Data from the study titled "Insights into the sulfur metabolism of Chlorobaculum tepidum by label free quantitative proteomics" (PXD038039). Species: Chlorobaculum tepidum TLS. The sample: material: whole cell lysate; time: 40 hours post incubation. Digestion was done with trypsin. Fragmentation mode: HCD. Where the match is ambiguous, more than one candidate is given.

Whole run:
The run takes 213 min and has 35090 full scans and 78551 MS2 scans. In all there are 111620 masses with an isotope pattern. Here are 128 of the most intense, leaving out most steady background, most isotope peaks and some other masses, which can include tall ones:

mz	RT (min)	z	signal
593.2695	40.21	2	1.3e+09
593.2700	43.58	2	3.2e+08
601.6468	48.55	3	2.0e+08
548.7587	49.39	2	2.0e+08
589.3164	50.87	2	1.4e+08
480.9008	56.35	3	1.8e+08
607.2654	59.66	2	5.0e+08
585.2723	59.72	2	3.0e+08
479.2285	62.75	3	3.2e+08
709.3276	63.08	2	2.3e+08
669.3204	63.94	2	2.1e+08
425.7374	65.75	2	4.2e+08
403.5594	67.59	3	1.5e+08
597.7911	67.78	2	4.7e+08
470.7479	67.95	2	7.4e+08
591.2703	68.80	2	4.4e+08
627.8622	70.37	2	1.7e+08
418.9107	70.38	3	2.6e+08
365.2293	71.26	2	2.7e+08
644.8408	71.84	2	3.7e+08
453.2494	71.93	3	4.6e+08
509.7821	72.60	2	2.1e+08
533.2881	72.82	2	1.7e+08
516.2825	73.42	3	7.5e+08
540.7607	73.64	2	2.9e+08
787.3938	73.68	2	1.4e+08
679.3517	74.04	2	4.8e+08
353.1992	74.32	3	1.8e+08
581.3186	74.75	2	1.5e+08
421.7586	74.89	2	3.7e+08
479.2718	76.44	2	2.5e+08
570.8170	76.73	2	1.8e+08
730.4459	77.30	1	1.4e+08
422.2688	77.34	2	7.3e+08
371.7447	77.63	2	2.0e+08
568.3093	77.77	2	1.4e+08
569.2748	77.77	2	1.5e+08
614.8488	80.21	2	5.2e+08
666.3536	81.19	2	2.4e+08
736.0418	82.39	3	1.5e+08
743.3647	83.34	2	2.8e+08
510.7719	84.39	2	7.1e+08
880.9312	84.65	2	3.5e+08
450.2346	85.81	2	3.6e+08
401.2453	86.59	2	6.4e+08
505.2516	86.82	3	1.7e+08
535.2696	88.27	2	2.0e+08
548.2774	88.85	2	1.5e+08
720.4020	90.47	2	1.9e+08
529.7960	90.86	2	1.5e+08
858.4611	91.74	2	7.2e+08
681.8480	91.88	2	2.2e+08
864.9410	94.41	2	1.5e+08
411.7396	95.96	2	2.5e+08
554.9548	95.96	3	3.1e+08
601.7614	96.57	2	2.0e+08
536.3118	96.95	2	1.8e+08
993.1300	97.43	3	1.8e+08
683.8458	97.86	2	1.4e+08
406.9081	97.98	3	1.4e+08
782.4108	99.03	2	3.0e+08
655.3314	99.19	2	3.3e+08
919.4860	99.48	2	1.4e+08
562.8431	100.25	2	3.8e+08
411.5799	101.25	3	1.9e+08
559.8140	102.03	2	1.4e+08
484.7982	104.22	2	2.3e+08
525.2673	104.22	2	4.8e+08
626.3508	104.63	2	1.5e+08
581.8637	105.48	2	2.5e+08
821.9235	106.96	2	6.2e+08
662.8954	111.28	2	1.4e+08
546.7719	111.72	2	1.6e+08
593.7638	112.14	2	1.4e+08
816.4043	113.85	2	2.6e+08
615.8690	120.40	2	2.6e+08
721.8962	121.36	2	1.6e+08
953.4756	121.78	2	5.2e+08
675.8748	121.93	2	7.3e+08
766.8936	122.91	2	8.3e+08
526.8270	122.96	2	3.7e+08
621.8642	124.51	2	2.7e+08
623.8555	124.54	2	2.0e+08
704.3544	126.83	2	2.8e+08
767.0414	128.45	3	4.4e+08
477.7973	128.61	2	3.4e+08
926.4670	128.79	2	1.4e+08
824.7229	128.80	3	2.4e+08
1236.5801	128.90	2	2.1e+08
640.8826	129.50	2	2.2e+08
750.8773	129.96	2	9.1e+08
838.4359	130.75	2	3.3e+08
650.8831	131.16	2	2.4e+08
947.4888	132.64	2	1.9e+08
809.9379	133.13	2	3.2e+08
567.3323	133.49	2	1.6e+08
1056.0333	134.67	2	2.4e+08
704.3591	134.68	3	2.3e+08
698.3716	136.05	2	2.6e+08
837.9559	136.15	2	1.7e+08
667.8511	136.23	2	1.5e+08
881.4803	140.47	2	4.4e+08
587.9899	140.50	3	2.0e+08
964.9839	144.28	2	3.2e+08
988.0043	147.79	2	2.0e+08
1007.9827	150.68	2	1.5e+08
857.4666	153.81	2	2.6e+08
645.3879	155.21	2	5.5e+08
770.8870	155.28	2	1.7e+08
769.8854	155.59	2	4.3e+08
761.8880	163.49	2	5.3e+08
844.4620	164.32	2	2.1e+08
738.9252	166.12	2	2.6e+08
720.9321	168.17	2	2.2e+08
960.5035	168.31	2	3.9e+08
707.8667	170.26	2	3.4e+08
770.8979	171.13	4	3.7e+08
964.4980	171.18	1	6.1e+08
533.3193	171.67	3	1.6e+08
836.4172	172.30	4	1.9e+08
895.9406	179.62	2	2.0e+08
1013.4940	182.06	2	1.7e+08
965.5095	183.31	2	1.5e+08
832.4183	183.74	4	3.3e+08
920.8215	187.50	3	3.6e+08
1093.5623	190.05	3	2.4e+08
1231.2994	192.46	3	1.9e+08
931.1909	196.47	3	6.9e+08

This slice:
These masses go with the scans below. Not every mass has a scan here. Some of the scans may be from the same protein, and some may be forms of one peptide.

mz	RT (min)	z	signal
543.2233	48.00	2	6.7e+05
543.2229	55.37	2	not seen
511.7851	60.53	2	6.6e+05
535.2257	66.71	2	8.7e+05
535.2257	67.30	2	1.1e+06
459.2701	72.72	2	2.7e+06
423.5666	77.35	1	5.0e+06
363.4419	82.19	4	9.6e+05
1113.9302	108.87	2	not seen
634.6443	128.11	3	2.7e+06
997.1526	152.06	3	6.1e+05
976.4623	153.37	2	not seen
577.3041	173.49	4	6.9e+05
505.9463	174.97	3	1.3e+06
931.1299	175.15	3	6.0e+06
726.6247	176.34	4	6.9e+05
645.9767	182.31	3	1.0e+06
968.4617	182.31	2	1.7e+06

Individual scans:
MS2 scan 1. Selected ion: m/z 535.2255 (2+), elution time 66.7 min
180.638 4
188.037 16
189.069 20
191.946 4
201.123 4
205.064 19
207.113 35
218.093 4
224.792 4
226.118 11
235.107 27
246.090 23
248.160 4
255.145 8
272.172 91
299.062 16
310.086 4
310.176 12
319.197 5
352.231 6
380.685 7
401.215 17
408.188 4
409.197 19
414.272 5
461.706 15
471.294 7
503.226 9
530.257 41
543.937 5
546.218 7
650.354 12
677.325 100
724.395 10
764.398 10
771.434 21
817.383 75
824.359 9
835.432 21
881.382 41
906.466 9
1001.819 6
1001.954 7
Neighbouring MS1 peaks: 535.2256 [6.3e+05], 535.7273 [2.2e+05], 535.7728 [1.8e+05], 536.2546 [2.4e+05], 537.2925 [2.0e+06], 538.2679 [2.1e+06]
Ion assignments:
y2 +PR	272.17
y3 +E	401.22
y4 +E	530.26
y5 +F	677.33
y6 +M[Oxidation]	824.36
y7 +G	881.38
b2 +GM	189.07
b3 +G	246.09
y2-NH3	255.15
y7-CH4SO	817.38
a3	218.09
p-CH4SO²⁺	503.23
internal GM[Oxidation]	205.06
Peptide matches:
1. GMGM[Oxidation]FEEPR (secure, 99%)
Protein: DsrK protein (dsrK, Q8KAC0)

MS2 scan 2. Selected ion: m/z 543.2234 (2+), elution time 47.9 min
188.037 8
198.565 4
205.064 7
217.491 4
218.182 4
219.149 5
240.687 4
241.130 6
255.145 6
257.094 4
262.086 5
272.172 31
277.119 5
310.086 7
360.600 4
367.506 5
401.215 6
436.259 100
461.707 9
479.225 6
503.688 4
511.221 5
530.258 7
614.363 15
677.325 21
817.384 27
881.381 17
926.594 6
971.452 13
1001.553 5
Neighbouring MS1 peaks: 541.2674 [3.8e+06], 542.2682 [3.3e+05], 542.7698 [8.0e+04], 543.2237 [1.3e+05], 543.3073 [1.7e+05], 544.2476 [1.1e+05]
Against scan 1, the neutral mass is about 16.00 Da heavier. The peaks in common include that scan's y2, y3, y4, y5 and y7. Shifted by that mass: that scan's b2 to 205.06, b3 to 262.09.
Ion assignments:
y2 +PR	272.17
y3 +E	401.22
y4 +E	530.26
y5 +F	677.33
y7 +GM[Oxidation]	881.38
b2 +GM[Oxidation]	205.06
b3 +G	262.09
y2-NH3	255.15
y7-CH4SO	817.38
p-CH4SO²⁺	511.22
Peptide matches:
1. GM[Oxidation]GM[Oxidation]FEEPR (secure, 99%)
Protein: DsrK protein (dsrK, Q8KAC0)

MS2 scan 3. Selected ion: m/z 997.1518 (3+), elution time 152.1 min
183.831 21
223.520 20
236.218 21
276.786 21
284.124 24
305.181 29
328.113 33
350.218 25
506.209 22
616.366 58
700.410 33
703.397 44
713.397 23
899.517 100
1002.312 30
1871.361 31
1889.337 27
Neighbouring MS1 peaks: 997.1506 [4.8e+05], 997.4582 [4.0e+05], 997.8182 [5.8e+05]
Ion assignments:
y3 +GTK	305.18
y6 +PIT	616.37
y7 +S	703.40
y9 +PV	899.52
b3 +LVH	350.22
internal PAD	284.12
Peptide matches:
1. LVHQYMNTMNGPADFLEEPVSPITGTK (uncertain, 60%)
Protein: DsrK protein (dsrK, Q8KAC0), if the peptide is right

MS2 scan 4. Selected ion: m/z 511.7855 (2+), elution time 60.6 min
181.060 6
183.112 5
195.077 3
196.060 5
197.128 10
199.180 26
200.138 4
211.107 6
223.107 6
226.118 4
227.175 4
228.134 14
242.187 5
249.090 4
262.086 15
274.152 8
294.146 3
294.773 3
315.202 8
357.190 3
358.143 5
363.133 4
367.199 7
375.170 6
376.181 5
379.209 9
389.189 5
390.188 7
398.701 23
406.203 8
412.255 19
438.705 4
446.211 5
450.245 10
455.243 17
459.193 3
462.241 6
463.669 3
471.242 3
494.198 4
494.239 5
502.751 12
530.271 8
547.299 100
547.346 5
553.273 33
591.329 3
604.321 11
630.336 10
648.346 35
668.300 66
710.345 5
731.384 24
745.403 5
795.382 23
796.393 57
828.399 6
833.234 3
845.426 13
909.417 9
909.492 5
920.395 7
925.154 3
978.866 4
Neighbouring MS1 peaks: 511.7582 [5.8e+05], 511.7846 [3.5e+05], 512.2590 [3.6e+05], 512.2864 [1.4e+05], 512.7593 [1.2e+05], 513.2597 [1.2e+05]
Ion assignments:
y4	406.20
y5 +F	553.27
y6 +D	668.30
y7 +K	796.39
y7²⁺	398.70
y8²⁺ +L	455.24
b2 +IL	227.18
y7-NH3²⁺	390.19
a2	199.18
Peptide matches:
1. ILKDFSGSR (secure, 99%)
Protein: DsrK protein (dsrK, Q8KAC0)
Probable co-eluting peptide: INM[Oxidation]TPAGFR, 2+, precursor 511.76. Ions: b2 228.13, b3 375.17, y3 379.21, y4 450.25, y5 547.30, y6 648.35, y7 795.38

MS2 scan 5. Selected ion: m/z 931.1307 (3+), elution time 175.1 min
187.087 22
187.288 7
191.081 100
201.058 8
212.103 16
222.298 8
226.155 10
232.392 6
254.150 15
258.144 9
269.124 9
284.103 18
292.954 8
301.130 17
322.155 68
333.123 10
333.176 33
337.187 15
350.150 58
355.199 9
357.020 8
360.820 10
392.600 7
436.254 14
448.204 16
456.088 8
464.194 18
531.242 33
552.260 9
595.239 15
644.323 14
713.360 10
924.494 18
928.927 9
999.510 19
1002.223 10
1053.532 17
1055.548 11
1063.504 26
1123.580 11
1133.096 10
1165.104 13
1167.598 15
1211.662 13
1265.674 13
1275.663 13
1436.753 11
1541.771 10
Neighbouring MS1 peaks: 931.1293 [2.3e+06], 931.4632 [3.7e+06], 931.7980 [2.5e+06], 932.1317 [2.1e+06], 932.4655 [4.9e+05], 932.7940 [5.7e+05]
Ion assignments:
y3 +GEK	333.18
y4 +D	448.20
y5 +M[Oxidation]	595.24
y10	1063.50
y12 +LV	1275.66
y14 +HE	1541.77
b2 +YW	350.15
b3 +N	464.19
y2-H2O	258.14
y5-CH4SO	531.24
y6-CH4SO	644.32
y10-CH4SO	999.51
y12-CH4SO	1211.66
a2	322.16
internal PGV	254.15
internal NPG	269.12
internal PGVT	355.20
Peptide matches:
1. YWNPGVTVYGLHELVGNALIM[Oxidation]DGEK (probable, 90%)
Protein: DsrK protein (dsrK, Q8KAC0)

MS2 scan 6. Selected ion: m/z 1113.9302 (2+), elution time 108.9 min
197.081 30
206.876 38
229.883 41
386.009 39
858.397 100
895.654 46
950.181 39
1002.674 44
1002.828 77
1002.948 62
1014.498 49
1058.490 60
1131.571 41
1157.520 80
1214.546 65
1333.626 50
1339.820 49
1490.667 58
Ion assignments:
b7	858.40
b10 +PMA	1157.52
b11 +G	1214.55
b13 +FE	1490.67
Peptide matches:
1. TEDLRENPMAGFEEDDDDE (uncertain, 60%)
Protein: DsrK protein (dsrK, Q8KAC0), if the peptide is right

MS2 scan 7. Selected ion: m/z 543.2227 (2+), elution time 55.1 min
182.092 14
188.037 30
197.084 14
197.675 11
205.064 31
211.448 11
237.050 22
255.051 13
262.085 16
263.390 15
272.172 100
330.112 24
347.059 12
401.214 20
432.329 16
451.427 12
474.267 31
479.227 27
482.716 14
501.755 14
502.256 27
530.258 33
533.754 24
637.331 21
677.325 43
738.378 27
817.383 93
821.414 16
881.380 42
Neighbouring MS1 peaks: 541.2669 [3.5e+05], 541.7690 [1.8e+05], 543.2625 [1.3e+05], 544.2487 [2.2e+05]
Same precursor as scan 2, but 7 min later. Shared peaks include scan 2's b2, b3, y2, y3, y4, y5 and y7.
Ion assignments:
y2 +PR	272.17
y3 +E	401.21
y4 +E	530.26
y5 +F	677.33
y7 +GM[Oxidation]	881.38
b2 +GM[Oxidation]	205.06
b3 +G	262.09
y7-CH4SO	817.38
Peptide matches:
1. GM[Oxidation]GM[Oxidation]FEEPR (secure, 99%)
Protein: DsrK protein (dsrK, Q8KAC0)

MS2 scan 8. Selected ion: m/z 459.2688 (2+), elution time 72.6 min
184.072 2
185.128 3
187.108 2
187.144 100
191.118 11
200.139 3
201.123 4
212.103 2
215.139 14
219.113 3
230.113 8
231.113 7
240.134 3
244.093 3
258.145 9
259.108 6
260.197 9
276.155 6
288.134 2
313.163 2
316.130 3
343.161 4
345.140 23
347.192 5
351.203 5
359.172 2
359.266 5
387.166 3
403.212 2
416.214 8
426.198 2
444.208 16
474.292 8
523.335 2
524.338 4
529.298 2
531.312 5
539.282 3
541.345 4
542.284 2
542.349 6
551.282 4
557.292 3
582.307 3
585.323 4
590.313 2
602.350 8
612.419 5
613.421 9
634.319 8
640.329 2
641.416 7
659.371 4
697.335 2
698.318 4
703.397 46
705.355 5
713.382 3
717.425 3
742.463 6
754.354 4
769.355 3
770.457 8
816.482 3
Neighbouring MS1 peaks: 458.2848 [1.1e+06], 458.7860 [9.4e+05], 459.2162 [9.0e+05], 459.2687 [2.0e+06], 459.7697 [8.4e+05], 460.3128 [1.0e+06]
Ion assignments:
y2 +IK	260.20
y3 +V	359.27
y4 +D	474.29
y5 +Q	602.35
y6 +T	703.40
y7 +L	816.48
b2 +TL	215.14
y5-NH3	585.32
b6-H2O	640.33
a2	187.14
internal TQ-H2O	212.10
internal TQ	230.11
internal QD	244.09
internal QDV	343.16
internal TQD	345.14
internal TQDV	444.21
Peptide matches:
1. TLTQDVIK (secure, 99%)
Protein: DsrK protein (dsrK, Q8KAC0)
Probable co-eluting peptide: FAM[Oxidation]AEGFK, 2+, precursor 458.72. Ions: b2 219.11, y3 351.20, y5 551.28, y6 698.32, y7 769.36

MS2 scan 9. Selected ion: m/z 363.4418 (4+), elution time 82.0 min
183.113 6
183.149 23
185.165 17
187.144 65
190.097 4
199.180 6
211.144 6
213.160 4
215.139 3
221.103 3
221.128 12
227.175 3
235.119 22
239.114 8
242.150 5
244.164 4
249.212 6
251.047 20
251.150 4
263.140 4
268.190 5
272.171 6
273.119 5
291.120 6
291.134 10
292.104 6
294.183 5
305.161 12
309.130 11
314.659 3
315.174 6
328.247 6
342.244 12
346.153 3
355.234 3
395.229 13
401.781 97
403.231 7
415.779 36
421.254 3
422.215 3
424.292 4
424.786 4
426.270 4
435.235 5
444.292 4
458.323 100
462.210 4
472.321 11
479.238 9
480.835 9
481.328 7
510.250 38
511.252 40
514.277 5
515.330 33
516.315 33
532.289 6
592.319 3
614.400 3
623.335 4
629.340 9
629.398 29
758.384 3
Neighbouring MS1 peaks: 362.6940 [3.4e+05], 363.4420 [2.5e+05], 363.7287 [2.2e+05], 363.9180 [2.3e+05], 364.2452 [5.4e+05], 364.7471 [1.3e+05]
Ion assignments:
y2 +FK	294.18
y3 +T	395.23
y4 +H	532.29
y5 +P	629.34
y5²⁺	315.17
y6 +E	758.38
b3 +TGN	273.12
y4-H2O	514.28
Peptide matches:
1. TGNHLGIEPHTFK (probable, 90%)
Protein: DsrK protein (dsrK, Q8KAC0)

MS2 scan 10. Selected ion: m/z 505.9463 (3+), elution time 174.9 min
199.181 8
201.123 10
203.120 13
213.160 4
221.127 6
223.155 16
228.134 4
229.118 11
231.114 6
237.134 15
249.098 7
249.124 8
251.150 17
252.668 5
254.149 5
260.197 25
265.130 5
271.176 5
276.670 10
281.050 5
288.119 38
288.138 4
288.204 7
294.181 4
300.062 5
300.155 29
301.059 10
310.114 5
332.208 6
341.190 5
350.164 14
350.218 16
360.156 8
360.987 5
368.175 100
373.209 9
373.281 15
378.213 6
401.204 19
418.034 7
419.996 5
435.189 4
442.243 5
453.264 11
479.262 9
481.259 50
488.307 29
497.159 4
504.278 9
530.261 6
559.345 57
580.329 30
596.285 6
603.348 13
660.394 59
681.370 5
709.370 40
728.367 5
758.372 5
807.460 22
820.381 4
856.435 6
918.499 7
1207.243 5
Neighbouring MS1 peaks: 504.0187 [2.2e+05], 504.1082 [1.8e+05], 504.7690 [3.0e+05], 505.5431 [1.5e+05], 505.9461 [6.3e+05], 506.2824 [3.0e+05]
Ion assignments:
y2 +IK	260.20
y3 +L	373.28
y4 +D	488.31
y5 +A	559.35
y6 +T	660.39
y7 +F	807.46
b2 +MV	231.11
b3 +H	368.18
b4 +I	481.26
b5 +V	580.33
b6 +E	709.37
b7 +F	856.44
y8-H2O	918.50
b3-H2O	350.16
a2	203.12
a4	453.26
internal VE-CO	201.12
internal IV	213.16
internal FT-CO	221.13
internal HI-CO	223.16
internal VE	229.12
internal VH	237.13
internal FT	249.12
internal HI	251.15
internal TAD	288.12
internal ADL	300.16
internal VHI	350.22
internal TADL	401.20
internal FTAD	435.19
internal HIVE	479.26
Peptide matches:
1. MVHIVEFTADLIK (secure, 99%)
Protein: DsrK protein (dsrK, Q8KAC0)

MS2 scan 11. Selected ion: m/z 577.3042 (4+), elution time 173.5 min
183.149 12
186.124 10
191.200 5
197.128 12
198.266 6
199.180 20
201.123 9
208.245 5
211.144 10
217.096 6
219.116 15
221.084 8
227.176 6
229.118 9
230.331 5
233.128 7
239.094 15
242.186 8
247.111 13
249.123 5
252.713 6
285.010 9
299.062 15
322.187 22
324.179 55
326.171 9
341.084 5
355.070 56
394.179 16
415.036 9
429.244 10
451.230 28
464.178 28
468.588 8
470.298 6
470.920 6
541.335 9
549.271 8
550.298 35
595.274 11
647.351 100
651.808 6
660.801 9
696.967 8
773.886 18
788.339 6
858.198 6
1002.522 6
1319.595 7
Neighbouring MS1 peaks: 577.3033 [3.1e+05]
Ion assignments:
y2 +FR	322.19
y3 +E	451.23
y4 +V	550.30
y5 +P	647.35
y5²⁺	324.18
b2 +LL	227.18
b5 +KGE	541.34
b13²⁺	773.89
a2	199.18
internal LP-CO	183.15
internal KG	186.12
internal PV	197.13
internal DL-CO	201.12
internal LP	211.14
internal DL	229.12
internal LK	242.19
internal DLP	326.17
Peptide matches:
1. LLKGEFAGKDWWDLPVEFR (probable, 90%)
Protein: DsrK protein (dsrK, Q8KAC0)

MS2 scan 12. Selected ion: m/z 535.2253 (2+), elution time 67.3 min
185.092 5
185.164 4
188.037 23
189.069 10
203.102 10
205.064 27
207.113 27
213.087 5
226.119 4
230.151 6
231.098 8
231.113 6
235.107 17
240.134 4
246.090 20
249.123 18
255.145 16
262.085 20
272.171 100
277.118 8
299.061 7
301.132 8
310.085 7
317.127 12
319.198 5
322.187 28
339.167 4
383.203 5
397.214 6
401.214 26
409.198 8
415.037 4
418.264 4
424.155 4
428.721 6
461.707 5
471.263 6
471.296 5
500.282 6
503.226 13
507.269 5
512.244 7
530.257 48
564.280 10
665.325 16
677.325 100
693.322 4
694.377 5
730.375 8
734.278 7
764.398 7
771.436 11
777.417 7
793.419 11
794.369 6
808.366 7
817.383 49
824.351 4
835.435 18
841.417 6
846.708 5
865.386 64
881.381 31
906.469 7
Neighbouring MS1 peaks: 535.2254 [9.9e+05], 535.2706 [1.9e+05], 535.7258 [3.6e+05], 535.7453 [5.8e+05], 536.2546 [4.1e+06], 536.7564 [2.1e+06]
The same precursor as scan 1. A modification may sit on another residue here, which would move the fragments between the two sites. Recurring here: that scan's y2, y3, y4 and y5.
Ion assignments:
y2 +PR	272.17
y3 +E	401.21
y4 +E	530.26
y5 +F	677.33
y5²⁺	339.17
y6 +M	808.37
y7 +G	865.39
b2 +GM[Oxidation]	205.06
b3 +G	262.09
y2-NH3	255.15
y3-H2O	383.20
y4-H2O	512.24
b7-CH4SO	734.28
p-CH4SO²⁺	503.23
internal GM	189.07
internal FE-CO	249.12
internal FE	277.12
Peptide matches:
1. GM[Oxidation]GMFEEPR (secure, 99%)
Protein: DsrK protein (dsrK, Q8KAC0)

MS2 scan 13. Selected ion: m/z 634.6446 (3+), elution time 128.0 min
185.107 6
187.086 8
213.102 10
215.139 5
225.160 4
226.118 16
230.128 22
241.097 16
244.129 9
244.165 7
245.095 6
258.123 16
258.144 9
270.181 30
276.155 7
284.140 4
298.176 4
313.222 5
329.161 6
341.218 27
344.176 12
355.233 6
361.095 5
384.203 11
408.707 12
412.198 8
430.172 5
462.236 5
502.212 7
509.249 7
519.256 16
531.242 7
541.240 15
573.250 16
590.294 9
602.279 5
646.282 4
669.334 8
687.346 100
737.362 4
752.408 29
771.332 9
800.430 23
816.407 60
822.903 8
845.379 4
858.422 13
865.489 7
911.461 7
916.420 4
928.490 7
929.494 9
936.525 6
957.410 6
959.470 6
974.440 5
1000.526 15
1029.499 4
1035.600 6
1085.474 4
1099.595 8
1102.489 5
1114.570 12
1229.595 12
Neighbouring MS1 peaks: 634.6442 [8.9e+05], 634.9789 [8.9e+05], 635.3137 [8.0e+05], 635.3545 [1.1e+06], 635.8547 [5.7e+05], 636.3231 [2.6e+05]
Ion assignments:
y2 +EK	276.16
y3 +W	462.24
y4 +G	519.26
y5 +A	590.29
y6 +P	687.35
y6²⁺	344.18
y7 +L	800.43
y8 +Q	928.49
y9 +W	1114.57
y10 +D	1229.60
y14²⁺	822.90
y15²⁺ +A	858.42
b2 +WA	258.12
b3 +A	329.16
b8	974.44
b9 +Q	1102.49
y2-H2O	258.14
y6-H2O	669.33
y8-NH3	911.46
b4-H2O	412.20
b7-NH3	771.33
b8-NH3	957.41
b9-NH3	1085.47
a2	230.13
internal PAG	226.12
internal DK	244.13
internal DWQ	430.17
internal PAGWE	541.24
Peptide matches:
1. WAATDKDWQLPAGWEK (secure, 99%)
Protein: DsrK protein (dsrK, Q8KAC0)
Probable co-eluting peptide: AVVAIPM[Oxidation]WAAPK, 2+, precursor 635.35. Ions: y2 244.17, b3 270.18, b4 341.22, y7 816.41, y8 929.49, y9 1000.53, y10 1099.60

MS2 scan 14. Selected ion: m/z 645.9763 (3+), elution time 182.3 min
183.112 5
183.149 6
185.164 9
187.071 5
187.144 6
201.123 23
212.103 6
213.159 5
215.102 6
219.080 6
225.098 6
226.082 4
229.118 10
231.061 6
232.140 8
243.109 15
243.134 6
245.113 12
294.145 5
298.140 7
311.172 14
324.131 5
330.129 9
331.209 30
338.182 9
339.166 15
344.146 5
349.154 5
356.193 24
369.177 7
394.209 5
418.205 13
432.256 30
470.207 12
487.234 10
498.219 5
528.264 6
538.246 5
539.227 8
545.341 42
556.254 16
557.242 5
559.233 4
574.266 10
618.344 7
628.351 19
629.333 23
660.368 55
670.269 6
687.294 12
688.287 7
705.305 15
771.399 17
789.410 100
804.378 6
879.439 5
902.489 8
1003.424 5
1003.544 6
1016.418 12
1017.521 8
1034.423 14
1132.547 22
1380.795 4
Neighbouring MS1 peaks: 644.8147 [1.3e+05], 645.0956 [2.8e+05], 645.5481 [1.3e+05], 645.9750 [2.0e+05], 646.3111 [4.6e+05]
Ion assignments:
y3 +GVR	331.21
y4 +T	432.26
y5 +L	545.34
y6 +D	660.37
y7 +E	789.41
y8 +I	902.49
y9 +D	1017.52
y10 +D	1132.55
b2 +QN	243.11
b3 +I	356.19
b4 +M	487.23
b5 +S	574.27
b6 +M	705.31
b7 +V	804.38
b9 +DD	1034.42
y7-H2O	771.40
b2-H2O	225.10
b2-NH3	226.08
b3-H2O	338.18
b3-NH3	339.17
b4-NH3	470.21
b5-H2O	556.25
b5-NH3	557.24
b6-H2O	687.29
b9-H2O	1016.42
internal DI-CO	201.12
internal VD	215.10
internal MS	219.08
internal DI	229.12
internal DD	231.06
internal IE	243.13
internal VDD	330.13
internal DDI	344.15
Peptide matches:
1. QNIMSMVDDIEDLTGVR (secure, 99%)
Protein: DsrK protein (dsrK, Q8KAC0)

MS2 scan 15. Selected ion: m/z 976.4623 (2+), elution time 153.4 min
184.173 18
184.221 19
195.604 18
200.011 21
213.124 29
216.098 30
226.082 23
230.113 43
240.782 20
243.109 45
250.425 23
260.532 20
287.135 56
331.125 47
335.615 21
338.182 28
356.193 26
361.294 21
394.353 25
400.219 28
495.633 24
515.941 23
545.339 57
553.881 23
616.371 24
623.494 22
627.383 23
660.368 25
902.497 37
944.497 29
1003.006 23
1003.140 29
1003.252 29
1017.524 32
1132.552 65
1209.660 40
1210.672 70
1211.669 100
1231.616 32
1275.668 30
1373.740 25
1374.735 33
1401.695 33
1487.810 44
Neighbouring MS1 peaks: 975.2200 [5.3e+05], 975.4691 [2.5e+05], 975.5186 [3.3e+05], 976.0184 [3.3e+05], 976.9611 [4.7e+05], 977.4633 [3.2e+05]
Compared with scan 14, this peptide measures about 16.00 Da heavier. Recurring here: that scan's b2, b3, y5, y6, y8, y9 and y10.
Ion assignments:
y5	545.34
y6 +D	660.37
y8 +IE	902.50
y9 +D	1017.52
y10 +D	1132.55
y11 +V	1231.62
b2 +QN	243.11
b3 +I	356.19
y13-CH4SO	1401.70
b2-NH3	226.08
b3-H2O	338.18
Peptide matches:
1. QNIMSM[Oxidation]VDDIEDLTGVR (probable, 85%)
2. QNIM[Oxidation]SMVDDIEDLTGVR (outside chance, 15%)
Protein: DsrK protein (dsrK, Q8KAC0)

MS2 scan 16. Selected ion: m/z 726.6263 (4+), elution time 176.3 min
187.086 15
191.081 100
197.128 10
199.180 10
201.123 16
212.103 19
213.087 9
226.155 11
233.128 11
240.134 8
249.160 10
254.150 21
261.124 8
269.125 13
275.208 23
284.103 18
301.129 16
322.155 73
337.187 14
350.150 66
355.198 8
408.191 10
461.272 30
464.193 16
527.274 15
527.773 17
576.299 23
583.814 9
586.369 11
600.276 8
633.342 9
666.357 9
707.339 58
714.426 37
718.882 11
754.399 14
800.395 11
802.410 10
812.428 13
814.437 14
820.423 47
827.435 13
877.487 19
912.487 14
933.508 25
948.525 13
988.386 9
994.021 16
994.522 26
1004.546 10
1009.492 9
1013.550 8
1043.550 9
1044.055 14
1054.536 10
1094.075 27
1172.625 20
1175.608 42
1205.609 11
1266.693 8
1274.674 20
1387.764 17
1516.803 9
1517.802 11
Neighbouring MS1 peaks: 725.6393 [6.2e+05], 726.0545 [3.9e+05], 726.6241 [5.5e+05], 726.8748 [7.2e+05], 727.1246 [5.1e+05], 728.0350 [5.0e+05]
Relative to scan 5, the neutral mass is about 112.11 Da heavier. Recurring here: scan 5's b2 and b3. Moved by the same mass: scan 5's y5 to 707.34 (y6 here), y10 to 1175.61 (y11 here), y12 to 1387.76 (y13 here).
Ion assignments:
y2 +KK	275.21
y4 +GE	461.27
y5 +D	576.30
y6 +M	707.34
y7 +I	820.42
y8 +L	933.51
y9 +A	1004.55
y11 +GN	1175.61
y12 +V	1274.67
y13 +L	1387.76
y14 +E	1516.80
y15²⁺ +H	827.44
y17²⁺ +GL	912.49
y18²⁺ +Y	994.02
y19²⁺ +V	1043.55
y20²⁺ +T	1094.08
b2 +YW	350.15
b3 +N	464.19
y7-H2O	802.41
a2	322.16
internal VT	201.12
internal NP	212.10
internal PGV	254.15
internal NPG	269.13
internal WN	301.13
internal PGVT	355.20
y18²⁺+i	994.52
y19²⁺+i	1044.06
y14+i	1517.80
Peptide matches:
1. YWNPGVTVYGLHELVGNALIMDGEKK (secure, 99%)
Protein: DsrK protein (dsrK, Q8KAC0)

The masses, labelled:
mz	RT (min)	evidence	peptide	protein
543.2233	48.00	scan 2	GM[Oxidation]GM[Oxidation]FEEPR	dsrK
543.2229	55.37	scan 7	GM[Oxidation]GM[Oxidation]FEEPR	dsrK
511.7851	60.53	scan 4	ILKDFSGSR	dsrK
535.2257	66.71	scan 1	GMGM[Oxidation]FEEPR	dsrK
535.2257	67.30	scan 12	GM[Oxidation]GMFEEPR	dsrK
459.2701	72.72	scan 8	TLTQDVIK	dsrK
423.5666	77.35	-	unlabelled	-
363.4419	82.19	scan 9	TGNHLGIEPHTFK	dsrK
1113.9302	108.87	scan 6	TEDLRENPMAGFEEDDDDE (uncertain)	dsrK, if the peptide is right
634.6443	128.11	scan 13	WAATDKDWQLPAGWEK	dsrK
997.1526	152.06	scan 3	LVHQYMNTMNGPADFLEEPVSPITGTK (uncertain)	dsrK, if the peptide is right
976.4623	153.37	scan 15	QNIMSM[Oxidation]VDDIEDLTGVR (site uncertain)	dsrK
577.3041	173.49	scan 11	LLKGEFAGKDWWDLPVEFR	dsrK
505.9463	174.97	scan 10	MVHIVEFTADLIK	dsrK
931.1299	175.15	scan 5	YWNPGVTVYGLHELVGNALIM[Oxidation]DGEK	dsrK
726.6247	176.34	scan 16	YWNPGVTVYGLHELVGNALIMDGEKK	dsrK
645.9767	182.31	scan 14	QNIMSMVDDIEDLTGVR	dsrK
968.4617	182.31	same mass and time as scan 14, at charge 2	QNIMSMVDDIEDLTGVR	dsrK

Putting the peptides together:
- Scans 1, 2, 4, 5, 7, 8, 9, 10, 11, 12, 13, 14, 15 and 16: 10 peptides of DsrK protein (dsrK, Q8KAC0). These scans cover residues 23-41, 65-80, 147-163, 219-248, 378-390, 417-425 and 505-530 of its 550 residues. Scans 3 and 6 may belong here too.